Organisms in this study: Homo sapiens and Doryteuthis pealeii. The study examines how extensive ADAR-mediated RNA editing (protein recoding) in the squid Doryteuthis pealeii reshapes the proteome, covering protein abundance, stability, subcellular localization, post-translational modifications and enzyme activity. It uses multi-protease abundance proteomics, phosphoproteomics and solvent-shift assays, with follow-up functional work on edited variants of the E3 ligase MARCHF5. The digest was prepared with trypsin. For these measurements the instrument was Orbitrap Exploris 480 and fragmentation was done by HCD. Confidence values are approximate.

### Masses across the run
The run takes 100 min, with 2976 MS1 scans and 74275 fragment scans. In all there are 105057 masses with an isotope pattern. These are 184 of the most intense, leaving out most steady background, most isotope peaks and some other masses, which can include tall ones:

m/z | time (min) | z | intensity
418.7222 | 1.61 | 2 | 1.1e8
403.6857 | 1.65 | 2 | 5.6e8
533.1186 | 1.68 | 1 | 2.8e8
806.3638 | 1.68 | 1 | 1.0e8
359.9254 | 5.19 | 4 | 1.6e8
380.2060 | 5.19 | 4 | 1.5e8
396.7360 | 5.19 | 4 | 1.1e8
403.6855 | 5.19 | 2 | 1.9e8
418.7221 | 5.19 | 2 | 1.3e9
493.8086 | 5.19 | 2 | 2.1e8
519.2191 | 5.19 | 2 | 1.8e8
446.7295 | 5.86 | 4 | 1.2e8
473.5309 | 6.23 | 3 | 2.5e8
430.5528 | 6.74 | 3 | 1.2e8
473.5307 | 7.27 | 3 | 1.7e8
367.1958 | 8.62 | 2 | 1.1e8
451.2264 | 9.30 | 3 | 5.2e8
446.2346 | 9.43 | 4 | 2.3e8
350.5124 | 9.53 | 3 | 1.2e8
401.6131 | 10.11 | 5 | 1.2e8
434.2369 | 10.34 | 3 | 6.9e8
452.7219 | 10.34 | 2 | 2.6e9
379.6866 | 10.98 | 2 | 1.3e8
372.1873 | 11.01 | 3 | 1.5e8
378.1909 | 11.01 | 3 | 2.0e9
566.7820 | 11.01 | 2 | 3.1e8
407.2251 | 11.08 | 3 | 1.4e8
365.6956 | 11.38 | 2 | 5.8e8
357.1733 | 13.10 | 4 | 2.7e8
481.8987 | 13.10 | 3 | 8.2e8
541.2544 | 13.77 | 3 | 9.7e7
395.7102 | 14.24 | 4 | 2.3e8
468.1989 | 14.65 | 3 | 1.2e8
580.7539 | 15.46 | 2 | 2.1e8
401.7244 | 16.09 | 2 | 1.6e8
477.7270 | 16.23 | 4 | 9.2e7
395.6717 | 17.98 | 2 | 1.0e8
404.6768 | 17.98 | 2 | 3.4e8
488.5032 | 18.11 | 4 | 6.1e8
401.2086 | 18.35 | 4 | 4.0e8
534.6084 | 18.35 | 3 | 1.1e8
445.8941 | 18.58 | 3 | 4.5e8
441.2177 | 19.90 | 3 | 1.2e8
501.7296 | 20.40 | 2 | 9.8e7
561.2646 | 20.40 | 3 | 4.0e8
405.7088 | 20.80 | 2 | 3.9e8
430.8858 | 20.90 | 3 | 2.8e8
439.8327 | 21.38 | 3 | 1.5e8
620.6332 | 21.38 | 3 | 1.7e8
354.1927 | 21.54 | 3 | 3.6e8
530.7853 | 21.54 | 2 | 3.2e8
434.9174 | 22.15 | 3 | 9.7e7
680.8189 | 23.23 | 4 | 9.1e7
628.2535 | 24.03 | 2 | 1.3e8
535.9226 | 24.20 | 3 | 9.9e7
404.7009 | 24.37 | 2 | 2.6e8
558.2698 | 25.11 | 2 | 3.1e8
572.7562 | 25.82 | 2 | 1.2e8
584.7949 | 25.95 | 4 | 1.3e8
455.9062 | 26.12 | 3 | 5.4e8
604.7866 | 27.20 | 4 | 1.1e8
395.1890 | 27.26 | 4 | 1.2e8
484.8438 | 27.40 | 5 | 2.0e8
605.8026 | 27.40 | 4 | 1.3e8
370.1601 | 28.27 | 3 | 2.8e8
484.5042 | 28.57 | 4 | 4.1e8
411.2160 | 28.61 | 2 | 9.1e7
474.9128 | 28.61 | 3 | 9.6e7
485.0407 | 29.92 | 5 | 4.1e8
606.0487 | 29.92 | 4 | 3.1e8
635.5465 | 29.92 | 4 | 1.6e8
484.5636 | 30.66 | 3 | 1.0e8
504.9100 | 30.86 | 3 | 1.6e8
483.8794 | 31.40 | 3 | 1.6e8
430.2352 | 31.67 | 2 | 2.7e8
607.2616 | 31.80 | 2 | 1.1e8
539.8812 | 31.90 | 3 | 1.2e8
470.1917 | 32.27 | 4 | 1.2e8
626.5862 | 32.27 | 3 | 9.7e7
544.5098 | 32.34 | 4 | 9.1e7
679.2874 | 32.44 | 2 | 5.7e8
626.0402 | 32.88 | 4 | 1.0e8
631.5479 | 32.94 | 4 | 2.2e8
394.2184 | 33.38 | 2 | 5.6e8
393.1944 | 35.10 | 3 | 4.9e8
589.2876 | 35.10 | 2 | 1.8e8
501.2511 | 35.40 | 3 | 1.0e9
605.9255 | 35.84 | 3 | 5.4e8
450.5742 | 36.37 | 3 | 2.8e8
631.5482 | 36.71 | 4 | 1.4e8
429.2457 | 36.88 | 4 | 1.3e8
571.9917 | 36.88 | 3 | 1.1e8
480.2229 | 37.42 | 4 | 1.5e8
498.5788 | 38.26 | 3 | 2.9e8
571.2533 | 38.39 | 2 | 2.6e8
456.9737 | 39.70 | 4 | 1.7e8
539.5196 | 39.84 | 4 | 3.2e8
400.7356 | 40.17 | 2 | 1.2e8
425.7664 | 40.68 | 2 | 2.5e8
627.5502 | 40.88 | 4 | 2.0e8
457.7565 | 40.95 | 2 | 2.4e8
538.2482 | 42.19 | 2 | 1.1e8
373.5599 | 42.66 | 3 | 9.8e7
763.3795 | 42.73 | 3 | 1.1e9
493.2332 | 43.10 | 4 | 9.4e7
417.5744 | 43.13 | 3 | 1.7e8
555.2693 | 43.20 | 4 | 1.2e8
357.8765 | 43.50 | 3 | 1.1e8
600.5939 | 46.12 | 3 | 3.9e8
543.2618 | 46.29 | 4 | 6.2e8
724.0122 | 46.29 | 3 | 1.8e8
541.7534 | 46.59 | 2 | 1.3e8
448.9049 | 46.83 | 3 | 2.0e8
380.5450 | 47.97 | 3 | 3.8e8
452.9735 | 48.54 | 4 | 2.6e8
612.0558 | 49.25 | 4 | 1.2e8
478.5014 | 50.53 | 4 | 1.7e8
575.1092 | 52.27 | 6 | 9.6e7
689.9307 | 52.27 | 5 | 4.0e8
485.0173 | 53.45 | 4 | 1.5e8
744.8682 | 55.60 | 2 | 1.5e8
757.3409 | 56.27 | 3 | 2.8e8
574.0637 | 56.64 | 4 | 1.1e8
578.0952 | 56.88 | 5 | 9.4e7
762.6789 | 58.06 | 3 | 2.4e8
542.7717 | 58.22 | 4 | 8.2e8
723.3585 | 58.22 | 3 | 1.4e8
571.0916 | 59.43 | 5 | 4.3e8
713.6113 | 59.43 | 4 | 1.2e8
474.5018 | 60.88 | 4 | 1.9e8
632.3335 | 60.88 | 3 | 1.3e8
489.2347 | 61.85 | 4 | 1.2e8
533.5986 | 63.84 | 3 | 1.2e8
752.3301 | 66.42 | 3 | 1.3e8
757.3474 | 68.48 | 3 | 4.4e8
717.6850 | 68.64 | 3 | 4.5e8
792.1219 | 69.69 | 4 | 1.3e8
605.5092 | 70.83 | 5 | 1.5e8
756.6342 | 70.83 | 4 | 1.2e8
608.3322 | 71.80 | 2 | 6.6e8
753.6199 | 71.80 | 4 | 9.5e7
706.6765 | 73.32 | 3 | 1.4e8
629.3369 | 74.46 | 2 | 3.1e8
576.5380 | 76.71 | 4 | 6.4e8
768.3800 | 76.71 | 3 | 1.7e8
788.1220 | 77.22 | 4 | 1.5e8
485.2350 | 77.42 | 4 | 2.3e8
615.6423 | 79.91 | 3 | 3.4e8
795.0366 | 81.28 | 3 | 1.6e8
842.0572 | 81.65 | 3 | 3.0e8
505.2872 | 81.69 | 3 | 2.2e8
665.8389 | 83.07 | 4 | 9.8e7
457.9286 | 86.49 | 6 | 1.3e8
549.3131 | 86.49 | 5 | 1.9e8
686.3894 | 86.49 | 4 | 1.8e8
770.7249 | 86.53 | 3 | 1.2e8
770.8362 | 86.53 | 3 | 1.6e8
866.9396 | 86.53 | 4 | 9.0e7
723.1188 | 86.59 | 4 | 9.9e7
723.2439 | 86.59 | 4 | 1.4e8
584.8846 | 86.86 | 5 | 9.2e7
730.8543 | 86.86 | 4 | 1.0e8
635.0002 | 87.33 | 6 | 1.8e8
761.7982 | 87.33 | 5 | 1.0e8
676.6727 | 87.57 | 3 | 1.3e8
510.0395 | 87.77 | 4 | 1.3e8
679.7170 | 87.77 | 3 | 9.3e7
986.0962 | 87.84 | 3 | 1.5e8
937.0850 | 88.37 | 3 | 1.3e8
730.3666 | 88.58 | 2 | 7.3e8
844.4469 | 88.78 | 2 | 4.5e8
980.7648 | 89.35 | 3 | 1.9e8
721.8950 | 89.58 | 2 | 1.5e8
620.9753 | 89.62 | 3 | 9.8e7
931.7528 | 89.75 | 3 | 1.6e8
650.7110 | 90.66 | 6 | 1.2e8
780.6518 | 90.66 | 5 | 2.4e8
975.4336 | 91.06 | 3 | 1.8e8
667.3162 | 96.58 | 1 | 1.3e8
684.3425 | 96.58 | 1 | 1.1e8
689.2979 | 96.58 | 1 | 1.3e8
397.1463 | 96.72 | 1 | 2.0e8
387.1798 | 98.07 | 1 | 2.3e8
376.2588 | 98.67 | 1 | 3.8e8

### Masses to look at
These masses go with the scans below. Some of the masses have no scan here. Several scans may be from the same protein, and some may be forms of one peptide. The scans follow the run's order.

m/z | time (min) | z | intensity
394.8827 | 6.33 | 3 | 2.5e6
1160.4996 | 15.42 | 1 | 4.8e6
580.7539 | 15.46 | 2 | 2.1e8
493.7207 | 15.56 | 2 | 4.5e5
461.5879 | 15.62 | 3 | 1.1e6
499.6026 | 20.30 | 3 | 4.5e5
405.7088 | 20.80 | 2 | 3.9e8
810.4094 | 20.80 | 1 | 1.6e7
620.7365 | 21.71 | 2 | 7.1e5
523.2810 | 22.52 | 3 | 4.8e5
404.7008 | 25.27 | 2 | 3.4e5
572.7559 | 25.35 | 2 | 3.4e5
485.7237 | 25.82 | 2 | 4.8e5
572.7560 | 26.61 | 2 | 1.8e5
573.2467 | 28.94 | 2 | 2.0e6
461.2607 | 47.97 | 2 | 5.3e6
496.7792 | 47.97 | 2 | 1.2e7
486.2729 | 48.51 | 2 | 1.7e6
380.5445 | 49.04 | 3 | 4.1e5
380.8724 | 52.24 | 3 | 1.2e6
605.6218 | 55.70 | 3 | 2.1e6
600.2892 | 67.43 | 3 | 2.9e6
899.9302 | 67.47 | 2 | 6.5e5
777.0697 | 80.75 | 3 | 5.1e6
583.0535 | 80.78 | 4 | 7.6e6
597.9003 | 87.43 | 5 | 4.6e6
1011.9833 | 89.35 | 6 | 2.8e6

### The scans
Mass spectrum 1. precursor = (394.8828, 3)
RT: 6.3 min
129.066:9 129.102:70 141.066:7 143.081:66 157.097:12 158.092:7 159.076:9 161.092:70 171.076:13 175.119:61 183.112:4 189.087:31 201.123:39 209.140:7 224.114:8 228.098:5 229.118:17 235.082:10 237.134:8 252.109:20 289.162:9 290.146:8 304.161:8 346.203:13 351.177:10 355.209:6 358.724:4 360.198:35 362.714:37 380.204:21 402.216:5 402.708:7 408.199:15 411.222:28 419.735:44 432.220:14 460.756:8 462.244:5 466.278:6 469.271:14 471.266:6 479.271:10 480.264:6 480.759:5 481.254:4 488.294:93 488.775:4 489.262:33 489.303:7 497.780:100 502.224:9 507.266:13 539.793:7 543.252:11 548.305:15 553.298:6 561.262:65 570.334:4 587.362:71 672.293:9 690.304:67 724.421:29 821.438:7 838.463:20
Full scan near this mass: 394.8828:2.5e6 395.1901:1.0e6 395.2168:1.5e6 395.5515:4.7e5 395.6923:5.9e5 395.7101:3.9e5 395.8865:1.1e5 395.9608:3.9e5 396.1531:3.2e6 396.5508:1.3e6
Match: STGVNHVKANR
Confidence: 0.99
Annotated peaks: 497.780 -> y9^2+, 488.294 -> y4, 587.362 -> y5, 129.102 -> GV-CO internal, 161.092 -> a2, 175.119 -> y1, 419.735 -> y7^2+, 362.714 -> y6^2+, 360.198 -> y3, 489.262 -> y9-NH3^2+, 189.087 -> b2, 724.421 -> y6, 411.222 -> y7-NH3^2+, 838.463 -> y7, 252.109 -> NH internal, 548.305 -> y10^2+, 408.199 -> GVNH internal, 469.271 -> y8^2+, 171.076 -> b2-H2O, 157.097 -> GV internal, 479.271 -> NHVK internal, 351.177 -> VNH internal, 159.076 -> TG internal, 289.162 -> y2, 460.756 -> y8-NH3^2+, 224.114 -> NH-CO internal, 237.134 -> HV internal, 158.092 -> y1-NH3, 209.140 -> HV-CO internal, 539.793 -> y10-NH3^2+, 821.438 -> y7-NH3, 141.066 -> TG-H2O internal, 471.266 -> y4-NH3, 228.098 -> b3-H2O, 570.334 -> y5-NH3

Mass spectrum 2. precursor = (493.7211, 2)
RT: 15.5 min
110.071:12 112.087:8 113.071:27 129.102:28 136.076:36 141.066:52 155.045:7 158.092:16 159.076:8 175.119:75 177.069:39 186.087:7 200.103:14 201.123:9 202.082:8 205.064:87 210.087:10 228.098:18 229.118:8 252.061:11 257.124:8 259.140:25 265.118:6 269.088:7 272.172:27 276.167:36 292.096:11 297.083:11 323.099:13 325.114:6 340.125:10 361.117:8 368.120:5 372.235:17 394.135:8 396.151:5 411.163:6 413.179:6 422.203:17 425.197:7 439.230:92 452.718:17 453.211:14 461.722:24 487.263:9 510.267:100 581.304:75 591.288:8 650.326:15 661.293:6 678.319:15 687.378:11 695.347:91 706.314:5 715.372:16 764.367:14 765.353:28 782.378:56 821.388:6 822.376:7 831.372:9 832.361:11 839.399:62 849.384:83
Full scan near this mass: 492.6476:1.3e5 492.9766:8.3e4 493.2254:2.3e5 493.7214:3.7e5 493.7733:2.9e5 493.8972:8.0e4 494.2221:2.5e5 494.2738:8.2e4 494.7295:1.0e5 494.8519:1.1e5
Match: M[Oxidation]GSNAAYTR
Confidence: 0.99
Annotated peaks: 510.267 -> y4, 439.230 -> y3, 695.347 -> y6, 205.064 -> b2, 175.119 -> y1, 581.304 -> y5, 839.399 -> y8, 782.378 -> y7, 141.066 -> b2-CH4SO, 177.069 -> a2, 136.076 -> imm Y, 276.167 -> y2, 765.353 -> y7-NH3, 259.140 -> y2-NH3, 461.722 -> prec-CH4SO^2+, 228.098 -> b3-CH4SO, 422.203 -> y3-NH3, 158.092 -> y1-NH3, 678.319 -> y6-NH3, 764.367 -> y7-H2O, 292.096 -> b3, 112.087 -> imm R-NH3, 202.082 -> SN internal, 257.124 -> NAA internal, 186.087 -> NA internal, 822.376 -> y8-NH3, 265.118 -> YT internal, 821.388 -> y8-H2O, 413.179 -> b5-CH4SO

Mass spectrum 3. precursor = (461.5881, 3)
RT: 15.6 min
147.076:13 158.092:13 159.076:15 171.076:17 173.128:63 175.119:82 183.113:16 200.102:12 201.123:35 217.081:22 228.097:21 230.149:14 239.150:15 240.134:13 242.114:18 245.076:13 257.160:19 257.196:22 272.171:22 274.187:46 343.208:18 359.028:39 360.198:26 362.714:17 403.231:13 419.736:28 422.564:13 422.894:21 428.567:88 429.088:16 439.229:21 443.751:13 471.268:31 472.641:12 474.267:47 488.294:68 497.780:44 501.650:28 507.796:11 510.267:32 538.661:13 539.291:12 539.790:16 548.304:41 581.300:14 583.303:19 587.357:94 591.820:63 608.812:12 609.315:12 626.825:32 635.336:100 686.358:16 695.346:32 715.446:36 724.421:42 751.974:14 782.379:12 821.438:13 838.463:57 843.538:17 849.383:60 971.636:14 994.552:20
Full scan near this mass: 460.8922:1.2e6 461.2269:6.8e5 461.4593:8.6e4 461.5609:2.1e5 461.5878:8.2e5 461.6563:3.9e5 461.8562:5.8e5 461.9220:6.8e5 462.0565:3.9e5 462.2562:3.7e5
Against scan 1, this peptide measures about 200.12 Da heavier. Recurring here: scan 1's y4, y5, y6, y6^2+, y7, y7^2+, y9^2+ and y10^2+.
Match: ISSTGVNHVKANR
Confidence: 0.99
Annotated peaks: 635.336 -> y12^2+, 587.357 -> y5, 175.119 -> y1, 488.294 -> y4, 591.820 -> y11^2+, 173.128 -> a2, 838.463 -> y7, 497.780 -> y9^2+, 724.421 -> y6, 548.304 -> y10^2+, 201.123 -> b2, 626.825 -> y12-NH3^2+, 471.268 -> y4-NH3, 419.736 -> y7^2+, 360.198 -> y3, 439.229 -> b9-H2O^2+, 994.552 -> y9, 583.303 -> y11-NH3^2+, 362.714 -> y6^2+, 539.790 -> y10-NH3^2+, 183.113 -> b2-H2O, 159.076 -> TG internal, 821.438 -> y7-NH3, 158.092 -> y1-NH3, 539.291 -> b11-NH3^2+

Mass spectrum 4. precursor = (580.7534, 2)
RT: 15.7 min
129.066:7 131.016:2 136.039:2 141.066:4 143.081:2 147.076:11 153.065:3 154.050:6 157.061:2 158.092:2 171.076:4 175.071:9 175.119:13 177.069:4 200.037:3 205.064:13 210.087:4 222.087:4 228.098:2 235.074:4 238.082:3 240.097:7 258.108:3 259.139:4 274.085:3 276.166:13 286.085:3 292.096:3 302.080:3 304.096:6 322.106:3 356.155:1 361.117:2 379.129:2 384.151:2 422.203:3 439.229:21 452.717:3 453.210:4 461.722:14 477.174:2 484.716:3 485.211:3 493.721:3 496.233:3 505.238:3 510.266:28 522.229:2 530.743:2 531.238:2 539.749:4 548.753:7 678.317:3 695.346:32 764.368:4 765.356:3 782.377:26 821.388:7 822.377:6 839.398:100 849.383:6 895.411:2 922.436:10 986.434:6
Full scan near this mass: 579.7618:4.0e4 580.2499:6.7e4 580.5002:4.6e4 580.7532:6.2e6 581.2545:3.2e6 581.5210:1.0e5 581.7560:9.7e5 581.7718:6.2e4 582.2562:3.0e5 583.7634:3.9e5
Compared with scan 2, the neutral mass is about 174.06 Da heavier. Shared peaks include that scan's y1, y2, y3, y4, y6, y7 and y8. Moved by the same mass: that scan's b2 to 379.129 (b4 here).
Match: SSM[Oxidation]GSNAAYTR
Confidence: 0.99
Annotated peaks: 839.398 -> y8, 695.346 -> y6, 510.266 -> y4, 782.377 -> y7, 439.229 -> y3, 461.722 -> y9-CH4SO^2+, 205.064 -> M[Oxidation]G internal, 276.166 -> y2, 175.119 -> y1, 147.076 -> a2, 922.436 -> y9-CH4SO, 175.071 -> b2, 548.753 -> prec-CH4SO^2+, 821.388 -> y8-H2O, 986.434 -> y9, 304.096 -> b3-H2O, 822.377 -> y8-NH3, 764.368 -> y7-H2O, 259.139 -> y2-NH3, 177.069 -> M[Oxidation]G-CO internal, 235.074 -> SM[Oxidation] internal, 322.106 -> b3, 493.721 -> y9^2+, 292.096 -> SM[Oxidation]G internal, 258.108 -> b3-CH4SO, 274.085 -> SM[Oxidation]G-H2O internal, 678.317 -> y6-NH3, 765.356 -> y7-NH3, 484.716 -> y9-H2O^2+, 485.211 -> y9-NH3^2+, 422.203 -> y3-NH3, 361.117 -> b4-H2O, 158.092 -> y1-NH3, 379.129 -> b4, 143.081 -> AA internal, 157.061 -> b2-H2O

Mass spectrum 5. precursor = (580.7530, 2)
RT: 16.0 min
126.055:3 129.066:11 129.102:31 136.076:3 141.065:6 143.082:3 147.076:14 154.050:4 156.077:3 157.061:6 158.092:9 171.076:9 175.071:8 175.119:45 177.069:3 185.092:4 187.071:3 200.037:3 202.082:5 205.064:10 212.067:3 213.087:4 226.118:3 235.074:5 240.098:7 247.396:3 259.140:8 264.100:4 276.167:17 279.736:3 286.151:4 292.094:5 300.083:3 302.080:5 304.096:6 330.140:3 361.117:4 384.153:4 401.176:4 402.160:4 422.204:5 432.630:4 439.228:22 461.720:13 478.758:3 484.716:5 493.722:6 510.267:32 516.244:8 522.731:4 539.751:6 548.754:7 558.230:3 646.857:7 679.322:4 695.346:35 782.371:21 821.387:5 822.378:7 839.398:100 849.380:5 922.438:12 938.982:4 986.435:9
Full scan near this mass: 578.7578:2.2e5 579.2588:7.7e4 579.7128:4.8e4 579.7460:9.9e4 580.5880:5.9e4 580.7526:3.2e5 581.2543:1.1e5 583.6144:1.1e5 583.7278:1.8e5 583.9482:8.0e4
Same precursor as scan 4 and at about the same time. Recurring here: scan 4's y2, y3, y4, y6, y7, y8, y9 and y9^2+.
Match: SSM[Oxidation]GSNAAYTR
Confidence: 0.99
Annotated peaks: 839.398 -> y8, 175.119 -> y1, 695.346 -> y6, 510.267 -> y4, 439.228 -> y3, 782.371 -> y7, 276.167 -> y2, 147.076 -> a2, 461.720 -> y9-CH4SO^2+, 922.438 -> y9-CH4SO, 205.064 -> M[Oxidation]G internal, 158.092 -> y1-NH3, 986.435 -> y9, 175.071 -> b2, 259.140 -> y2-NH3, 548.754 -> prec-CH4SO^2+, 822.378 -> y8-NH3, 304.096 -> b3-H2O, 493.722 -> y9^2+, 157.061 -> b2-H2O, 484.716 -> y9-H2O^2+, 235.074 -> SM[Oxidation] internal, 422.204 -> y3-NH3, 202.082 -> SN internal, 821.387 -> y8-H2O, 292.094 -> SM[Oxidation]G internal, 402.160 -> b5-CH4SO, 361.117 -> b4-H2O, 136.076 -> imm Y, 177.069 -> M[Oxidation]G-CO internal, 330.140 -> GSNA internal, 143.082 -> AA internal

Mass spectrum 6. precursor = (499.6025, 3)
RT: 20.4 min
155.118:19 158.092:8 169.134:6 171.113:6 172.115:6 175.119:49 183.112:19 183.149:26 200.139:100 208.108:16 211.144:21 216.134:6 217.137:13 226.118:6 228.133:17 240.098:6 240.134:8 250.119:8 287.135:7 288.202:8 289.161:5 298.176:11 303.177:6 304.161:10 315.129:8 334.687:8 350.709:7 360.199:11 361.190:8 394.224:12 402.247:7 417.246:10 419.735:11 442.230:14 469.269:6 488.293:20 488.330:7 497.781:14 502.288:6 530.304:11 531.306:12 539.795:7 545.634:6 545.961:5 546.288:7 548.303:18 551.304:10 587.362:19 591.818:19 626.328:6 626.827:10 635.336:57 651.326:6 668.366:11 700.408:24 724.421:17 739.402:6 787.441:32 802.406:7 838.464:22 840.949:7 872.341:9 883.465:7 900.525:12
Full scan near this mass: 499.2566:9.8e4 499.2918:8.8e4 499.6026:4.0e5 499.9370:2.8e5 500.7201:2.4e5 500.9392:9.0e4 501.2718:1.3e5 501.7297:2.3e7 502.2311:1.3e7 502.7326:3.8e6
Compared with scan 3, the neutral mass is about 114.04 Da heavier. Recurring here: that scan's y5, y6, y7, y7^2+, y9^2+, y10^2+, y11^2+ and y12^2+.
Match: NISSTGVNHVKANR
Confidence: 0.99
Annotated peaks: 200.139 -> a2, 635.336 -> y12^2+, 175.119 -> y1, 838.464 -> y7, 488.293 -> y4, 591.818 -> y11^2+, 587.362 -> y5, 548.303 -> y10^2+, 228.133 -> b2, 724.421 -> y6, 497.781 -> y9^2+, 419.735 -> y7^2+, 360.199 -> y3, 626.827 -> y12-NH3^2+, 158.092 -> y1-NH3, 539.795 -> y10-NH3^2+, 626.328 -> y12-H2O^2+, 469.269 -> y8^2+, 289.161 -> y2

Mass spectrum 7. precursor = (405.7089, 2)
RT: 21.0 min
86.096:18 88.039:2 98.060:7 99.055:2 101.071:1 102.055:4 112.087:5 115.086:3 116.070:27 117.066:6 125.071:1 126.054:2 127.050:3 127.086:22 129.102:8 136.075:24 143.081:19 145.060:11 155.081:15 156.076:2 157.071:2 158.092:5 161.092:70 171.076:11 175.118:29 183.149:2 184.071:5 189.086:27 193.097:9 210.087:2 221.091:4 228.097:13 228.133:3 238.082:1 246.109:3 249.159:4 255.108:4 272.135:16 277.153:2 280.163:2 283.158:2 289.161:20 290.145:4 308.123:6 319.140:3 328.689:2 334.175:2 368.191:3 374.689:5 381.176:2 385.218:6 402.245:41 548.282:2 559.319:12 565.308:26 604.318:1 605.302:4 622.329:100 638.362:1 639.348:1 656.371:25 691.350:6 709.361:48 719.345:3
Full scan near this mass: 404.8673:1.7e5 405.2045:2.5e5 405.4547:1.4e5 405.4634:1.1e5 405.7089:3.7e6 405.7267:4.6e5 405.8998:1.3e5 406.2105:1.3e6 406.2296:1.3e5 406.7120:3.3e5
Match: TSGYINR
Confidence: 0.99
Annotated peaks: 622.329 -> y5, 161.092 -> a2, 709.361 -> y6, 402.245 -> y3, 175.118 -> y1, 189.086 -> b2, 565.308 -> y4, 136.075 -> imm Y, 289.161 -> y2, 86.096 -> imm L/I, 272.135 -> y2-NH3, 228.097 -> b3-H2O, 171.076 -> b2-H2O, 145.060 -> SG internal, 193.097 -> GY-CO internal, 691.350 -> y6-H2O, 385.218 -> y3-NH3, 117.066 -> SG-CO internal, 308.123 -> SGY internal, 112.087 -> imm R-NH3, 158.092 -> y1-NH3, 221.091 -> GY internal, 605.302 -> y5-NH3, 249.159 -> YI-CO internal, 127.050 -> SG-H2O internal, 228.133 -> IN internal, 246.109 -> b3, 334.175 -> GYI internal, 277.153 -> YI internal, 283.158 -> y4^2+, 548.282 -> y4-NH3

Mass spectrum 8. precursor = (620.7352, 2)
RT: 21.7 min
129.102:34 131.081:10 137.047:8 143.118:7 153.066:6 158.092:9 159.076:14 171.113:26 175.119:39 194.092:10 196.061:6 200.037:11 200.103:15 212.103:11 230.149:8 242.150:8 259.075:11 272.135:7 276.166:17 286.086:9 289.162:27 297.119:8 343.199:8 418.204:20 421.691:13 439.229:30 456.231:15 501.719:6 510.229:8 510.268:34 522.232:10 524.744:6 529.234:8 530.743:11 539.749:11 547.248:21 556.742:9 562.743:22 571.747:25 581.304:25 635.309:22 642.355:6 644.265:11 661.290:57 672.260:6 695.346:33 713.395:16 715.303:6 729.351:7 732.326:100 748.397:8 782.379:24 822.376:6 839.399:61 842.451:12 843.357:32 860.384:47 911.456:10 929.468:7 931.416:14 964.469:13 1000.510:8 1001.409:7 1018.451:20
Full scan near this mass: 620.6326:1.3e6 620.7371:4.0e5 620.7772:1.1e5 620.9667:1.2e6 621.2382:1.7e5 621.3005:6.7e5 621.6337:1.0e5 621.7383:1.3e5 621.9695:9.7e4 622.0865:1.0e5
Compared with scan 4, the neutral mass is about 79.96 Da heavier. The peaks in common include that scan's y1, y2, y3, y4, y6, y7 and y8.
Match: SS[Phospho]M[Oxidation]GSNAAYTR
Confidence: 0.50
Close rivals: S[Phospho]SM[Oxidation]GSNAAYTR (confidence 0.45)
The peaks do not settle the modification site.
Annotated peaks for the first candidate: 839.399 -> y8, 175.119 -> y1, 510.268 -> y4, 695.346 -> y6, 439.229 -> y3, 581.304 -> y5, 571.747 -> prec-H3PO4^2+, 782.379 -> y7, 276.166 -> y2, 158.092 -> y1-NH3, 822.376 -> y8-NH3

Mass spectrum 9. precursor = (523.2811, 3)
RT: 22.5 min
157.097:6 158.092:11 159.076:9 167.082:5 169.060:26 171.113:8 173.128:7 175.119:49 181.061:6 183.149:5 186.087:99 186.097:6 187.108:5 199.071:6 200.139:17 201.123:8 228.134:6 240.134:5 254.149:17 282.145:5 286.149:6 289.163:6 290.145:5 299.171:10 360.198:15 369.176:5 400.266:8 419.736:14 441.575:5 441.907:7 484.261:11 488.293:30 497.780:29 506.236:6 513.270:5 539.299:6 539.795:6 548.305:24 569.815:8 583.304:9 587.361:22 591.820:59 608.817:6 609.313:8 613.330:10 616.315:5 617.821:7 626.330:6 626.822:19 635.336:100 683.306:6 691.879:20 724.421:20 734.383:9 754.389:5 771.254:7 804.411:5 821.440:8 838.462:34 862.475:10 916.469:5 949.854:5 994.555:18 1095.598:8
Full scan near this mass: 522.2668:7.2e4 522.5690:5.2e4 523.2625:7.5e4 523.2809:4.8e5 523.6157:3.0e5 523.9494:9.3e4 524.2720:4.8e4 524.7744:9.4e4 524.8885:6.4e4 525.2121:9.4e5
Compared with scan 6, the neutral mass is about 71.04 Da heavier. The peaks in common include scan 6's y5, y6, y7, y7^2+, y9^2+, y10^2+, y11^2+ and y12^2+. Moved by the same mass: that scan's b2 to 299.171 (b3 here).
Match: ANISSTGVNHVKANR
Confidence: 0.99
Annotated peaks: 635.336 -> y12^2+, 186.087 -> b2, 591.820 -> y11^2+, 175.119 -> y1, 838.462 -> y7, 488.293 -> y4, 497.780 -> y9^2+, 169.060 -> b2-NH3, 548.305 -> y10^2+, 587.361 -> y5, 724.421 -> y6, 691.879 -> y13^2+, 626.822 -> y12-NH3^2+, 994.555 -> y9, 200.139 -> KA internal, 360.198 -> y3, 419.736 -> y7^2+, 158.092 -> a2, 299.171 -> b3, 583.304 -> y11-NH3^2+, 159.076 -> TG internal, 821.440 -> y7-NH3, 1095.598 -> y10, 201.123 -> IS internal, 173.128 -> IS-CO internal, 539.299 -> y10-H2O^2+, 539.795 -> y10-NH3^2+, 157.097 -> GV internal, 289.163 -> y2, 626.330 -> y12-H2O^2+, 228.134 -> NI internal, 282.145 -> b3-NH3, 369.176 -> b4-NH3

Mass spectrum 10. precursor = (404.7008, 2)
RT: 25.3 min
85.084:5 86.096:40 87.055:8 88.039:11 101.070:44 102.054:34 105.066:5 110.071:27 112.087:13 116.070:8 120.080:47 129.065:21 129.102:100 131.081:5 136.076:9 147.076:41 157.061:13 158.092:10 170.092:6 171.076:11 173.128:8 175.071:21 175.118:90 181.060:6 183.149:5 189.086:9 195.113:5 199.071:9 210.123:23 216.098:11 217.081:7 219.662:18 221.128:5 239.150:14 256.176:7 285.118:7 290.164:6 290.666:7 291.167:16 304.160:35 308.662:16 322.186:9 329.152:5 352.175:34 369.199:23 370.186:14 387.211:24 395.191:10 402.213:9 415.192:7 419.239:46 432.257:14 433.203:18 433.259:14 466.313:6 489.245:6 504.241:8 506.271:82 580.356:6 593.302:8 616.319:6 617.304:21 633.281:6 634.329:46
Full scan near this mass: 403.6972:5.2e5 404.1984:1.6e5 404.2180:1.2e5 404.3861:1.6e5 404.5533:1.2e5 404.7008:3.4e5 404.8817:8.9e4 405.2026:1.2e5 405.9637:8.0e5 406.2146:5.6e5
Match: SSQSPFR
Confidence: 0.95
Annotated peaks: 175.118 -> y1, 506.271 -> y4, 120.080 -> imm F, 419.239 -> y3, 634.329 -> y5, 101.070 -> imm Q, 147.076 -> a2, 352.175 -> y6-H2O^2+, 175.071 -> b2, 617.304 -> y5-NH3, 308.662 -> y5-H2O^2+, 157.061 -> b2-H2O, 112.087 -> imm R-NH3, 216.098 -> SQ internal, 158.092 -> y1-NH3, 322.186 -> y2, 402.213 -> y3-NH3, 285.118 -> b3-H2O, 616.319 -> y5-H2O, 489.245 -> y4-NH3
Likely co-fragmented peptide: VRPLNEAEER/3 at m/z 404.88, with 256.176 -> b2, 304.160 -> y2, 433.203 -> y3, 466.313 -> b4, 504.241 -> y4, 580.356 -> b5, 633.281 -> y5

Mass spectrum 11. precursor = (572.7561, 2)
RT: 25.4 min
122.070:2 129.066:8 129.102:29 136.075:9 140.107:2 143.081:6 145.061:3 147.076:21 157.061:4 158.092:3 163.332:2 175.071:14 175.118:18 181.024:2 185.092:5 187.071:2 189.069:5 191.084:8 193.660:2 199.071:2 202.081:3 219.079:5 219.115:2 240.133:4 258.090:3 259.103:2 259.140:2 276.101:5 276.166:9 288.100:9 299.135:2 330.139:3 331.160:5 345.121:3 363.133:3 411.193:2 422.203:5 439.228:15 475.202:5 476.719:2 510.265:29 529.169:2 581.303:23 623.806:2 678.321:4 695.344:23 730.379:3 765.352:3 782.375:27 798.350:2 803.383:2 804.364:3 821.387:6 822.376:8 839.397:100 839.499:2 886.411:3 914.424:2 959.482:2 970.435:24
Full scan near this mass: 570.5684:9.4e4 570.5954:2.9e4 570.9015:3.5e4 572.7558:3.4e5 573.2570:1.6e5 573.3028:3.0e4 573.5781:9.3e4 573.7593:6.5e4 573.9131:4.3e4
Compared with scan 5, this peptide measures about 15.99 Da lighter. The peaks in common include scan 5's b2, y1, y2, y3, y4, y6, y7 and y8. Moved by the same mass: scan 5's y9 to 970.435.
Match: SSMGSNAAYTR
Confidence: 0.99
Annotated peaks: 839.397 -> y8, 510.265 -> y4, 782.375 -> y7, 970.435 -> y9, 581.303 -> y5, 695.344 -> y6, 147.076 -> a2, 175.118 -> y1, 439.228 -> y3, 175.071 -> b2, 276.166 -> y2, 136.075 -> imm Y, 288.100 -> b3-H2O, 822.376 -> y8-NH3, 191.084 -> SM-CO internal, 821.387 -> y8-H2O, 143.081 -> AA internal, 189.069 -> MG internal, 219.079 -> SM internal, 422.203 -> y3-NH3, 276.101 -> SMG internal, 157.061 -> b2-H2O, 678.321 -> y6-NH3, 363.133 -> b4, 258.090 -> SMG-H2O internal, 345.121 -> b4-H2O, 158.092 -> y1-NH3, 145.061 -> GS internal, 765.352 -> y7-NH3, 202.081 -> SN internal, 330.139 -> GSNA internal, 259.140 -> y2-NH3, 411.193 -> y8-H2O^2+, 476.719 -> y9-H2O^2+, 259.103 -> GSN internal

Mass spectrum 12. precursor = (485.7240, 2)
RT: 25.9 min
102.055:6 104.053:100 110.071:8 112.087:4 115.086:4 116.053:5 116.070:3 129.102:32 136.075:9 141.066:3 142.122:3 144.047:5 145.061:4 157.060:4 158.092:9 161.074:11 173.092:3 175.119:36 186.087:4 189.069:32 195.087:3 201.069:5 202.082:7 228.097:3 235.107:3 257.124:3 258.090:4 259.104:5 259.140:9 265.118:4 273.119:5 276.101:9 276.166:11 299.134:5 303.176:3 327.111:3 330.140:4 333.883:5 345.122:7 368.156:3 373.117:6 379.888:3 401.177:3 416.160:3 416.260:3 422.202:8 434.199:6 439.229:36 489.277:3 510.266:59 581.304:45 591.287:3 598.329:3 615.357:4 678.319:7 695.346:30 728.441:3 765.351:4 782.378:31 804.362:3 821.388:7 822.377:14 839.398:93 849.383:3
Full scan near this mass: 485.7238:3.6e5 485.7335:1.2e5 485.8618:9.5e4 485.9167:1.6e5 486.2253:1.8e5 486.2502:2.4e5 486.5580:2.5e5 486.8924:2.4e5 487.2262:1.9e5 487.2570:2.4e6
Compared with scan 2, this peptide measures about 15.99 Da lighter. Shared peaks include scan 2's y1, y2, y3, y4, y5, y6, y7 and y8. Moved by the same mass: that scan's b2 to 189.069, b3 to 276.101.
Match: MGSNAAYTR
Confidence: 0.99
Annotated peaks: 104.053 -> imm M, 839.398 -> y8, 510.266 -> y4, 581.304 -> y5, 175.119 -> y1, 439.229 -> y3, 189.069 -> b2, 782.378 -> y7, 695.346 -> y6, 822.377 -> y8-NH3, 276.166 -> y2, 161.074 -> a2, 136.075 -> imm Y, 259.140 -> y2-NH3, 276.101 -> b3, 158.092 -> y1-NH3, 422.202 -> y3-NH3, 678.319 -> y6-NH3, 821.388 -> y8-H2O, 202.082 -> SN internal, 373.117 -> b4-NH3, 273.119 -> SNA internal, 259.104 -> GSN internal, 186.087 -> NA internal, 765.351 -> y7-NH3, 112.087 -> imm R-NH3, 330.140 -> GSNA internal, 258.090 -> b3-H2O, 145.061 -> GS internal, 265.118 -> YT internal, 257.124 -> NAA internal, 235.107 -> AY internal

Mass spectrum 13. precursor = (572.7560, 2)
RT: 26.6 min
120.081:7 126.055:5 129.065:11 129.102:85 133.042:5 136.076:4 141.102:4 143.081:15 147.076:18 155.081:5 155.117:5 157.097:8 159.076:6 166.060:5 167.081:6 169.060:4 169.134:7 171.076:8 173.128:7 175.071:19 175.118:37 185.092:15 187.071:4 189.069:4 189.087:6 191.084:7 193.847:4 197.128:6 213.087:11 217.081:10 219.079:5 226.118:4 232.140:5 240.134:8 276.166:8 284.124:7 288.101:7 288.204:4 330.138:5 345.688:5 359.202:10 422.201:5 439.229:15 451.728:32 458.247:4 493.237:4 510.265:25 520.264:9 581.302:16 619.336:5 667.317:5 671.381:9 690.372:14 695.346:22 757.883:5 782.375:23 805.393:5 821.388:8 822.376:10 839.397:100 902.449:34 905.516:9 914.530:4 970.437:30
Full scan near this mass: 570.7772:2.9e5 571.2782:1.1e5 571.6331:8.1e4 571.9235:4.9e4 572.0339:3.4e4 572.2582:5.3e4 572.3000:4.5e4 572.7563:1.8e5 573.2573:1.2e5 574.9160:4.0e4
Same precursor as scan 11. The peaks in common include scan 11's y2, y3, y4, y5, y6, y7, y8 and y9.
Match: SSMGSNAAYTR
Confidence: 0.99
Annotated peaks: 839.397 -> y8, 175.118 -> y1, 970.437 -> y9, 510.265 -> y4, 782.375 -> y7, 695.346 -> y6, 175.071 -> b2, 147.076 -> a2, 581.302 -> y5, 439.229 -> y3, 822.376 -> y8-NH3, 276.166 -> y2, 821.388 -> y8-H2O, 191.084 -> SM-CO internal, 288.101 -> b3-H2O, 330.138 -> GSNA internal, 219.079 -> SM internal, 422.201 -> y3-NH3, 493.237 -> y4-NH3, 189.069 -> MG internal, 136.076 -> imm Y
Likely co-fragmented peptide: AAVPDAVGKC[Carbamidomethyl]R/2 at m/z 572.30, with 143.081 -> b2, 520.264 -> y4, 619.336 -> y5, 690.372 -> y6, 805.393 -> y7, 902.449 -> y8

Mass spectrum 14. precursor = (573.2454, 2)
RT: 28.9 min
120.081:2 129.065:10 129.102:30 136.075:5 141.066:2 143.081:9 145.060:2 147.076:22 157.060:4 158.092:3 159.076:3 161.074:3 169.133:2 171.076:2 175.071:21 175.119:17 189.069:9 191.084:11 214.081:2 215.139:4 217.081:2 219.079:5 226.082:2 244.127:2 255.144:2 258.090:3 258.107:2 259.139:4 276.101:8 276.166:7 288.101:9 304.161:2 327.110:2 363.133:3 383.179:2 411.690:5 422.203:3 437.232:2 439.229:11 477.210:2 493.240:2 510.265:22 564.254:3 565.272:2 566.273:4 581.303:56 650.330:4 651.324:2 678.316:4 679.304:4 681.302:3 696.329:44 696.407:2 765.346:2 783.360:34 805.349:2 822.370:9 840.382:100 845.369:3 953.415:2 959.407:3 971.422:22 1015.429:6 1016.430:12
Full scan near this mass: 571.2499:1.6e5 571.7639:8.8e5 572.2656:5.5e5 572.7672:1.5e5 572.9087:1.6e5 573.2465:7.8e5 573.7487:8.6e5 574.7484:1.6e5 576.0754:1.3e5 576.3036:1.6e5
Compared with scan 11, this peptide measures about 0.98 Da heavier. The peaks in common include scan 11's b2, b4, y1, y2, y3, y4 and y5. Shifted by that mass: scan 11's y6 to 696.329, y7 to 783.360, y8 to 840.382, y9 to 971.422.
Match: SSMGSN[Deamidated]AAYTR
Confidence: 0.99
Annotated peaks: 840.382 -> y8, 581.303 -> y5, 696.329 -> y6, 783.360 -> y7, 971.422 -> y9, 510.265 -> y4, 147.076 -> a2, 175.071 -> b2, 175.119 -> y1, 191.084 -> SM-CO internal, 439.229 -> y3, 288.101 -> b3-H2O, 189.069 -> MG internal, 143.081 -> AA internal, 822.370 -> y8-H2O, 276.101 -> SMG internal, 276.166 -> y2, 411.690 -> y8-H2O^2+, 219.079 -> SM internal, 136.075 -> imm Y, 157.060 -> b2-H2O, 678.316 -> y6-H2O, 259.139 -> y2-NH3, 679.304 -> y6-NH3, 258.090 -> SMG-H2O internal, 161.074 -> MG-CO internal, 158.092 -> y1-NH3, 422.203 -> y3-NH3, 363.133 -> b4, 145.060 -> GS internal, 477.210 -> y9-H2O^2+, 953.415 -> y9-H2O, 765.346 -> y7-H2O, 493.240 -> y4-NH3, 258.107 -> N[Deamidated]AA internal, 383.179 -> y7-H2O^2+

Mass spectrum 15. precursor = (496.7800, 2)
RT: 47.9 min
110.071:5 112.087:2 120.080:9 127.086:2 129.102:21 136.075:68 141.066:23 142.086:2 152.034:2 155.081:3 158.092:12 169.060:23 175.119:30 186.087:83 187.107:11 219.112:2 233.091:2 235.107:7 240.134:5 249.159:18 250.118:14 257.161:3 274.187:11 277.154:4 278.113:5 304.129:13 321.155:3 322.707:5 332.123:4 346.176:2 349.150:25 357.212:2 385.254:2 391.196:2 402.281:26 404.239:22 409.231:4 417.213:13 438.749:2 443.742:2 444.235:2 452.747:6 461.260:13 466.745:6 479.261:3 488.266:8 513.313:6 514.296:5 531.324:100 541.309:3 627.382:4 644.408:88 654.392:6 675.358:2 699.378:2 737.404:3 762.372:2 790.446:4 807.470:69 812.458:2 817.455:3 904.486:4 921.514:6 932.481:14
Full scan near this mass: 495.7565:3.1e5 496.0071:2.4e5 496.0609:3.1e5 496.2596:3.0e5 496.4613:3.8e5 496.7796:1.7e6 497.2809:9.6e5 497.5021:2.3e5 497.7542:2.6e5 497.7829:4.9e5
Match: ANYIEKVR
Confidence: 0.98
Annotated peaks: 531.324 -> y4, 644.408 -> y5, 186.087 -> b2, 807.470 -> y6, 136.075 -> imm Y, 175.119 -> y1, 402.281 -> y3, 349.150 -> b3, 169.060 -> b2-NH3, 404.239 -> y6^2+, 249.159 -> YI-CO internal, 250.118 -> NY-CO internal, 461.260 -> y7^2+, 158.092 -> a2, 274.187 -> y2, 488.266 -> prec-NH3^2+, 452.747 -> y7-NH3^2+, 921.514 -> y7, 513.313 -> y4-H2O, 278.113 -> NY internal, 514.296 -> y4-NH3, 322.707 -> y5^2+, 627.382 -> y5-NH3, 904.486 -> y7-NH3, 790.446 -> y6-NH3, 277.154 -> YI internal, 332.123 -> b3-NH3, 257.161 -> y2-NH3, 321.155 -> a3, 385.254 -> y3-NH3, 357.212 -> EKV internal, 112.087 -> imm R-NH3, 391.196 -> NYI internal

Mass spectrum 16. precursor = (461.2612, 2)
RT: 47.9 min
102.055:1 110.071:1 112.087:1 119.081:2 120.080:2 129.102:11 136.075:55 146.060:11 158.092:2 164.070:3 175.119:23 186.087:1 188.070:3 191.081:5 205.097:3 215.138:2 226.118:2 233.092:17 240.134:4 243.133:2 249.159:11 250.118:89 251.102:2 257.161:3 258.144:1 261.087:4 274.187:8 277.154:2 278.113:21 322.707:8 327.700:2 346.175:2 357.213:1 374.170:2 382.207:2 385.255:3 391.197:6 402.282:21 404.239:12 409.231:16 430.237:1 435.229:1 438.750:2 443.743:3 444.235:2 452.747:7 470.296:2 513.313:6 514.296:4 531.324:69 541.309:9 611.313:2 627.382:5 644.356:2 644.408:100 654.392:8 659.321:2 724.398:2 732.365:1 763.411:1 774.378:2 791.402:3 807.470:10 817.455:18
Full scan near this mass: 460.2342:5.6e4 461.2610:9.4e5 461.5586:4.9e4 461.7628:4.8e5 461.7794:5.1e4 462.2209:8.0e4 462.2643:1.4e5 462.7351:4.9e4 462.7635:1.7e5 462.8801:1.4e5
Relative to scan 15, the neutral mass is about 71.04 Da lighter. The two peak together, so the shorter may have broken off the longer in the ion source. Recurring here: that scan's y1, y2, y3, y4, y5, y5^2+, y6 and y6^2+. Moved by the same mass: scan 15's b3 to 278.113 (b2 here).
Match: NYIEKVR
Confidence: 0.98
Annotated peaks: 644.408 -> y5, 250.118 -> a2, 531.324 -> y4, 136.075 -> imm Y, 175.119 -> y1, 278.113 -> b2, 402.282 -> y3, 404.239 -> y6^2+, 249.159 -> YI-CO internal, 807.470 -> y6, 274.187 -> y2, 322.707 -> y5^2+, 452.747 -> prec-NH3^2+, 391.197 -> b3, 513.313 -> y4-H2O, 627.382 -> y5-NH3, 240.134 -> EK-H2O internal, 261.087 -> b2-NH3, 514.296 -> y4-NH3, 257.161 -> y2-NH3, 385.255 -> y3-NH3, 277.154 -> YI internal, 215.138 -> IE-CO internal, 243.133 -> IE internal, 470.296 -> IEKV internal, 374.170 -> b3-NH3, 158.092 -> y1-NH3, 102.055 -> imm E, 112.087 -> imm R-NH3, 357.213 -> EKV internal, 258.144 -> EK internal

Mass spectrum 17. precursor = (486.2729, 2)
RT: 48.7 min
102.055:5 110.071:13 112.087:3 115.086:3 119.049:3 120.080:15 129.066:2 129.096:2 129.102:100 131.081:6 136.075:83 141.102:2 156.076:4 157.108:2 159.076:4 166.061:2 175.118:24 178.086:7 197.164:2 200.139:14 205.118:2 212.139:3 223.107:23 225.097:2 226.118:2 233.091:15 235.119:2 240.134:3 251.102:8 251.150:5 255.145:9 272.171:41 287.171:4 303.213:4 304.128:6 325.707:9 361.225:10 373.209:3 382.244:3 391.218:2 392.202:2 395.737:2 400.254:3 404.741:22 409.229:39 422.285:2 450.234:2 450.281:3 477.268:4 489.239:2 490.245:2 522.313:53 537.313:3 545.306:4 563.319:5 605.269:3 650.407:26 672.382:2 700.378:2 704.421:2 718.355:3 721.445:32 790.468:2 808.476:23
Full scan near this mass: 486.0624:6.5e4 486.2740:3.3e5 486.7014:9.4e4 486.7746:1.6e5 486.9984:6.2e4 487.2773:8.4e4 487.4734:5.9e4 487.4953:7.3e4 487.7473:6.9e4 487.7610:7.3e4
Match: YSAKIHPR
Confidence: 0.99
Annotated peaks: 136.075 -> imm Y, 522.313 -> y4, 272.171 -> y2, 409.229 -> y3, 721.445 -> y6, 650.407 -> y5, 175.118 -> y1, 223.107 -> a2, 808.476 -> y7, 404.741 -> y7^2+, 233.091 -> b2-H2O, 200.139 -> AK internal, 110.071 -> imm H, 361.225 -> y6^2+, 255.145 -> y2-NH3, 325.707 -> y5^2+, 251.102 -> b2, 131.081 -> SA-CO internal, 304.128 -> b3-H2O, 251.150 -> IH internal, 563.319 -> b5, 477.268 -> prec-H2O^2+, 545.306 -> b5-H2O, 287.171 -> SAK internal, 159.076 -> SA internal, 400.254 -> SAKI internal, 112.087 -> imm R-NH3, 450.281 -> AKIH internal, 700.378 -> b6, 235.119 -> HP internal, 391.218 -> y3-H2O, 395.737 -> y7-H2O^2+, 790.468 -> y7-H2O, 450.234 -> b4, 392.202 -> y3-NH3, 704.421 -> y6-NH3, 157.108 -> y1-H2O, 672.382 -> a6

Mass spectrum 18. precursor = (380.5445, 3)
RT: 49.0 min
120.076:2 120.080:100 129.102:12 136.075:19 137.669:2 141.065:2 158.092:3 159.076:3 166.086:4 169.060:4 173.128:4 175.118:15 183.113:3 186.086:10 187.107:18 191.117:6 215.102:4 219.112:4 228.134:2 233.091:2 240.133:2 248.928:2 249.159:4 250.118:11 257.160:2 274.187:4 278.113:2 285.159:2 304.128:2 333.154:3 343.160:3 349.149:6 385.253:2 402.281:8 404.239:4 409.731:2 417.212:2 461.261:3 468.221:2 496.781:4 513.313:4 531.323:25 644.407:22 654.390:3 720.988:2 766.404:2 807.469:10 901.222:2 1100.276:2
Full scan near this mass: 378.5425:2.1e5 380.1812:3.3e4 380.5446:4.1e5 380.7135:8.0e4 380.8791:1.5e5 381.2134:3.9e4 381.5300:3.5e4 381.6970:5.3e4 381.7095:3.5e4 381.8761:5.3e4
Against scan 15, the neutral mass is about 147.07 Da heavier. The peaks in common include that scan's y1, y2, y3, y4, y5, y6, y6^2+ and y7^2+. Moved by the same mass: that scan's b2 to 333.154 (b3 here).
Match: FANYIEKVR
Confidence: 0.99
Annotated peaks: 120.080 -> imm F, 531.323 -> y4, 644.407 -> y5, 136.075 -> imm Y, 175.118 -> y1, 250.118 -> NY-CO internal, 807.469 -> y6, 186.086 -> AN internal, 402.281 -> y3, 191.117 -> a2, 349.149 -> ANY internal, 496.781 -> y8^2+, 404.239 -> y6^2+, 513.313 -> y4-H2O, 219.112 -> b2, 274.187 -> y2, 158.092 -> y1-NH3, 461.261 -> y7^2+, 333.154 -> b3, 278.113 -> NY internal, 385.253 -> y3-NH3, 257.160 -> y2-NH3

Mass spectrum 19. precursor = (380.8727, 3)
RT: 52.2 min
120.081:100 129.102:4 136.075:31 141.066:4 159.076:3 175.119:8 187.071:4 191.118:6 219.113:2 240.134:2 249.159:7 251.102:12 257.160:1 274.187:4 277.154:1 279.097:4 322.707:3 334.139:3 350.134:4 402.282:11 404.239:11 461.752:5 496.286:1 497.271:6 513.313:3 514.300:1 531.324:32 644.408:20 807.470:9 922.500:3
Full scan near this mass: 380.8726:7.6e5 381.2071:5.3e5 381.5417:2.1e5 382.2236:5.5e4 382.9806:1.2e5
Against scan 18, this peptide measures about 0.98 Da heavier. Shared peaks include scan 18's b2, y1, y2, y3, y4, y5, y6 and y6^2+. Shifted by that mass, divided by the ion's charge: scan 18's b3 to 334.139, y7^2+ to 461.752, y8^2+ to 497.271.
Match: FAN[Deamidated]YIEKVR
Confidence: 0.99
Annotated peaks: 120.081 -> imm F, 531.324 -> y4, 136.075 -> imm Y, 644.408 -> y5, 251.102 -> N[Deamidated]Y-CO internal, 404.239 -> y6^2+, 402.282 -> y3, 807.470 -> y6, 175.119 -> y1, 249.159 -> YI-CO internal, 191.118 -> a2, 497.271 -> y8^2+, 461.752 -> y7^2+, 187.071 -> AN[Deamidated] internal, 274.187 -> y2, 279.097 -> N[Deamidated]Y internal, 350.134 -> AN[Deamidated]Y internal, 513.313 -> y4-H2O, 322.707 -> y5^2+, 159.076 -> AN[Deamidated]-CO internal, 334.139 -> b3, 922.500 -> y7, 219.113 -> b2, 514.300 -> y4-NH3, 257.160 -> y2-NH3, 277.154 -> YI internal

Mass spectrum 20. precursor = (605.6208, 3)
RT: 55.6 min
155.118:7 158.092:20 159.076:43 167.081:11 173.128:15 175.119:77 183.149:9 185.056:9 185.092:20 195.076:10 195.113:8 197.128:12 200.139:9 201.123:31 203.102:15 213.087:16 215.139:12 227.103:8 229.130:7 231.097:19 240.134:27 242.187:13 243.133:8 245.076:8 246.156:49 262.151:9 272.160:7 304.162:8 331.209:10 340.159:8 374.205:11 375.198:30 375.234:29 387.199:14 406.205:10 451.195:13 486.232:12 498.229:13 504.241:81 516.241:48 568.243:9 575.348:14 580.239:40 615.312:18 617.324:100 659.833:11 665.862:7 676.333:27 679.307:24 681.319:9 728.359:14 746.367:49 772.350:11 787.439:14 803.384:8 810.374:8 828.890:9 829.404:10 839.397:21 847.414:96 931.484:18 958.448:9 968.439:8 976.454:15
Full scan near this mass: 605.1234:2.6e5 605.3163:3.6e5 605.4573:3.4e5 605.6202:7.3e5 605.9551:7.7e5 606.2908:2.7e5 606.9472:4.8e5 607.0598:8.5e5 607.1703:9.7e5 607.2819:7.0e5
Match: SAIKEM[Oxidation]YETELEEAR
Confidence: 0.99
Annotated peaks: 617.324 -> y5, 847.414 -> y7, 504.241 -> y4, 175.119 -> y1, 246.156 -> y2, 746.367 -> y6, 159.076 -> b2, 375.198 -> y3, 676.333 -> b6, 839.397 -> b7, 158.092 -> y1-NH3, 231.097 -> ET internal, 213.087 -> ET-H2O internal, 976.454 -> y8, 203.102 -> ET-CO internal, 728.359 -> y6-H2O, 242.187 -> IK internal, 215.139 -> EL-CO internal, 486.232 -> y4-H2O, 772.350 -> y12^2+, 829.404 -> y7-H2O, 568.243 -> KEM[Oxidation]Y internal, 828.890 -> y13^2+, 958.448 -> y8-H2O, 243.133 -> EL internal, 968.439 -> b8, 272.160 -> b3, 229.130 -> y2-NH3

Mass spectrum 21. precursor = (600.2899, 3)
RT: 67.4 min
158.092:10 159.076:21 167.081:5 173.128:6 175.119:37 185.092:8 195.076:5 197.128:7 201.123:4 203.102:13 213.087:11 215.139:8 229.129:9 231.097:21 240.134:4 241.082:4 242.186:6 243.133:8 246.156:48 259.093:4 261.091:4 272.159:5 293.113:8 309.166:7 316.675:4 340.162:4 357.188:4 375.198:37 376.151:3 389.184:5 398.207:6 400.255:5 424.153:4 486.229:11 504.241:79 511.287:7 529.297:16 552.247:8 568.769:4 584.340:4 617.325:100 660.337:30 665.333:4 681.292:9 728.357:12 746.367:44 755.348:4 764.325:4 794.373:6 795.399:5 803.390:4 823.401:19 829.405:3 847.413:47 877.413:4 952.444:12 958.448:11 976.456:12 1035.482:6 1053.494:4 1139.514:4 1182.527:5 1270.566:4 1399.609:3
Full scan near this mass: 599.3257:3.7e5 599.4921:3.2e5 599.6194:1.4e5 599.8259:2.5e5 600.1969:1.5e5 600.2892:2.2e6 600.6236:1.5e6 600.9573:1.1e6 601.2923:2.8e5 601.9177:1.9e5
Relative to scan 20, this peptide measures about 15.99 Da lighter. Recurring here: that scan's y1, y2, y3, y4, y5, y6, y7 and y8. Moved by the same mass: scan 20's b6 to 660.337, b7 to 823.401, b8 to 952.444.
Match: SAIKEMYETELEEAR
Confidence: 0.99
Annotated peaks: 617.325 -> y5, 504.241 -> y4, 246.156 -> y2, 847.413 -> y7, 746.367 -> y6, 375.198 -> y3, 175.119 -> y1, 660.337 -> b6, 159.076 -> b2, 231.097 -> ET internal, 823.401 -> b7, 529.297 -> b5, 203.102 -> ET-CO internal, 728.357 -> y6-H2O, 952.444 -> b8, 976.456 -> y8, 213.087 -> ET-H2O internal, 486.229 -> y4-H2O, 958.448 -> y8-H2O, 158.092 -> y1-NH3, 229.129 -> y2-NH3, 215.139 -> EL-CO internal, 552.247 -> KEMY internal, 243.133 -> EL internal, 293.113 -> YE internal, 309.166 -> y5^2+, 511.287 -> b5-H2O, 242.186 -> IK internal, 1035.482 -> b9-H2O, 389.184 -> KEM internal, 400.255 -> b4, 272.159 -> b3, 1182.527 -> b10, 1139.514 -> y9, 424.153 -> EMY internal, 755.348 -> y12-H2O^2+, 1053.494 -> b9, 241.082 -> EE-H2O internal, 259.093 -> EE internal, 357.188 -> y3-H2O, 1270.566 -> y10, 261.091 -> EM internal, 1399.609 -> y11, 829.405 -> y7-H2O

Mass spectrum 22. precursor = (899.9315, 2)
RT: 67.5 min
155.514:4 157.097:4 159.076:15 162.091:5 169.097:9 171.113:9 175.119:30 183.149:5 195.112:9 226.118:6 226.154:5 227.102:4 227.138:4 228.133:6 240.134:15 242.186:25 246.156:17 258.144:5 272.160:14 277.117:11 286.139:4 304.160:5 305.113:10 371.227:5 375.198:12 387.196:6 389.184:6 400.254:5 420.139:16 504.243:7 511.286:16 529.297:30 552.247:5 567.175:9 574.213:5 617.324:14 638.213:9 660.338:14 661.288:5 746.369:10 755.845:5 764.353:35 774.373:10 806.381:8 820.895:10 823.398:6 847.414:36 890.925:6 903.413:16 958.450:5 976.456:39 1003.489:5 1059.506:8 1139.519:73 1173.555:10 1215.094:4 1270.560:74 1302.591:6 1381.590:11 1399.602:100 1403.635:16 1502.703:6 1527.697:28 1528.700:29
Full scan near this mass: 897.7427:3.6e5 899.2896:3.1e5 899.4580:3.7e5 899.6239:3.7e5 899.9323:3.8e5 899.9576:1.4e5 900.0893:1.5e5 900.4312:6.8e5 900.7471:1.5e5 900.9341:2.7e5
Same neutral mass as scan 21, in a different charge state and at about the same time. Recurring here: that scan's y4, y5, y6, y7, y8, y9, y10 and y11.
Match: SAIKEMYETELEEAR
Confidence: 0.99
Annotated peaks: 1399.602 -> y11, 1270.560 -> y10, 1139.519 -> y9, 976.456 -> y8, 847.414 -> y7, 764.353 -> y12^2+, 529.297 -> b5, 175.119 -> y1, 1528.700 -> y12 isotope, 1527.697 -> y12, 242.186 -> IK internal, 246.156 -> y2, 511.286 -> b5-H2O, 240.134 -> KE-H2O internal, 159.076 -> b2, 617.324 -> y5, 272.160 -> b3, 660.338 -> b6, 375.198 -> y3, 1381.590 -> y11-H2O, 820.895 -> y13^2+, 746.369 -> y6, 806.381 -> b7-NH3, 504.243 -> y4, 389.184 -> KEM internal, 890.925 -> prec-H2O^2+, 823.398 -> b7, 755.845 -> y12-NH3^2+, 400.254 -> b4, 958.450 -> y8-H2O, 258.144 -> KE internal, 371.227 -> IKE internal, 552.247 -> KEMY internal

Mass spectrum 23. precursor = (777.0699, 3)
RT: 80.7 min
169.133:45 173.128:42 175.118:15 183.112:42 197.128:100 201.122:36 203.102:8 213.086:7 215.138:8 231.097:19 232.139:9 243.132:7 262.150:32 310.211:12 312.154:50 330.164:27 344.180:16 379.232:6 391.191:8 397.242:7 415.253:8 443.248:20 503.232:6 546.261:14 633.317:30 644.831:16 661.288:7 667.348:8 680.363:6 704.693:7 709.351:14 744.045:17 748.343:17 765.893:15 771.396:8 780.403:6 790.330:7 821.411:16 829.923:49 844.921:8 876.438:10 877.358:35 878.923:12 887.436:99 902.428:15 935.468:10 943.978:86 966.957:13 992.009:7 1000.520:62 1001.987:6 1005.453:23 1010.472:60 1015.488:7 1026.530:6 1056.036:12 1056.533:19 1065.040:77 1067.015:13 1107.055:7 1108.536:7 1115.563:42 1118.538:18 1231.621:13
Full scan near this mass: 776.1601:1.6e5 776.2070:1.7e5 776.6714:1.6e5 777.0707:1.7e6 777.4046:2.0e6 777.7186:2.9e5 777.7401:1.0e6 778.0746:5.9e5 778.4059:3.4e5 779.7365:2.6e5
Match: VTELIDQLERQQKDLEESR
Confidence: 0.99
Annotated peaks: 887.436 -> y14^2+, 943.978 -> y15^2+, 1065.040 -> y17^2+, 1000.520 -> y16^2+, 312.154 -> b3-H2O, 829.923 -> y13^2+, 173.128 -> a2, 1115.563 -> y18^2+, 183.112 -> b2-H2O, 201.122 -> b2, 262.150 -> y2, 633.317 -> y5, 330.164 -> b3, 443.248 -> b4, 231.097 -> TE internal, 1056.533 -> y17-NH3^2+, 748.343 -> y6, 744.045 -> y18^3+, 644.831 -> y10^2+, 821.411 -> y13-NH3^2+, 344.180 -> TEL internal, 175.118 -> y1, 765.893 -> y12^2+, 709.351 -> y11^2+, 1056.036 -> y17-H2O^2+, 878.923 -> y14-NH3^2+, 876.438 -> y7, 935.468 -> y15-NH3^2+, 771.396 -> prec-NH3^3+, 667.348 -> y16^3+, 215.138 -> EL-CO internal, 415.253 -> a4, 391.191 -> y3, 203.102 -> TE-CO internal, 992.009 -> y16-NH3^2+, 243.132 -> EL internal, 1107.055 -> y18-NH3^2+, 213.086 -> TE-H2O internal

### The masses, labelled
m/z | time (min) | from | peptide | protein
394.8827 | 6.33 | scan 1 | STGVNHVKANR | 70 kDa neurofilament protein (Q01241)
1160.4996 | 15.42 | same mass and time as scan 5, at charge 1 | SSM[Oxidation]GSNAAYTR | 70 kDa neurofilament protein (Q01241)
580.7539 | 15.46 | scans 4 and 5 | SSM[Oxidation]GSNAAYTR | 70 kDa neurofilament protein (Q01241)
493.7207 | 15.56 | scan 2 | M[Oxidation]GSNAAYTR | 70 kDa neurofilament protein (Q01241)
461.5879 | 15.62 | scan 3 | ISSTGVNHVKANR | 70 kDa neurofilament protein (Q01241)
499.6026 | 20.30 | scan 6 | NISSTGVNHVKANR | 70 kDa neurofilament protein (Q01241)
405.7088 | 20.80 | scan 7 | TSGYINR | 70 kDa neurofilament protein (Q01241)
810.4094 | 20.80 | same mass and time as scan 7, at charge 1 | TSGYINR | 70 kDa neurofilament protein (Q01241)
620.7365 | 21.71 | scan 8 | SS[Phospho]M[Oxidation]GSNAAYTR (site uncertain) | 70 kDa neurofilament protein (Q01241)
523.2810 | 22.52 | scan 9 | ANISSTGVNHVKANR | 70 kDa neurofilament protein (Q01241)
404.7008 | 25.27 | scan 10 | SSQSPFR | 70 kDa neurofilament protein (Q01241)
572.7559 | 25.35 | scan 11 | SSMGSNAAYTR | 70 kDa neurofilament protein (Q01241)
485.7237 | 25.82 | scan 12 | MGSNAAYTR | 70 kDa neurofilament protein (Q01241)
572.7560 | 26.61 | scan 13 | SSMGSNAAYTR | 70 kDa neurofilament protein (Q01241)
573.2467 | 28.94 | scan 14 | SSMGSN[Deamidated]AAYTR | 70 kDa neurofilament protein (Q01241)
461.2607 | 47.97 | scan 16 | NYIEKVR | 70 kDa neurofilament protein (Q01241) (or a close relative)
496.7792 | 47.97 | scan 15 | ANYIEKVR | 70 kDa neurofilament protein (Q01241) (or a close relative)
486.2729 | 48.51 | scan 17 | YSAKIHPR | 70 kDa neurofilament protein (Q01241)
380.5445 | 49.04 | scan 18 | FANYIEKVR | 70 kDa neurofilament protein (Q01241) (or a close relative)
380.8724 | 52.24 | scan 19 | FAN[Deamidated]YIEKVR | 70 kDa neurofilament protein (Q01241) (or a close relative)
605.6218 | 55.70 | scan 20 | SAIKEM[Oxidation]YETELEEAR | 70 kDa neurofilament protein (Q01241)
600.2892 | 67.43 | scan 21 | SAIKEMYETELEEAR | 70 kDa neurofilament protein (Q01241)
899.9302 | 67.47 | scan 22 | SAIKEMYETELEEAR | 70 kDa neurofilament protein (Q01241)
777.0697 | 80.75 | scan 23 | VTELIDQLERQQKDLEESR | 70 kDa neurofilament protein (Q01241)
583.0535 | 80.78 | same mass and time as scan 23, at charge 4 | VTELIDQLERQQKDLEESR | 70 kDa neurofilament protein (Q01241)
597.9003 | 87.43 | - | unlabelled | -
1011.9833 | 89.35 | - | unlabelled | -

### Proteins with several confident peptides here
- Scans 1, 2, 3, 4, 5, 6, 7, 8, 9, 10, 11, 12, 13, 14, 15, 16, 17, 18, 19, 20, 21, 22 and 23: 14 peptides of 70 kDa neurofilament protein (Q01241, Doryteuthis pealeii). These scans cover residues 31-63, 79-93, 107-115, 140-154 and 171-189 of its 615 residues. 3 of the peptides could also come from a close relative.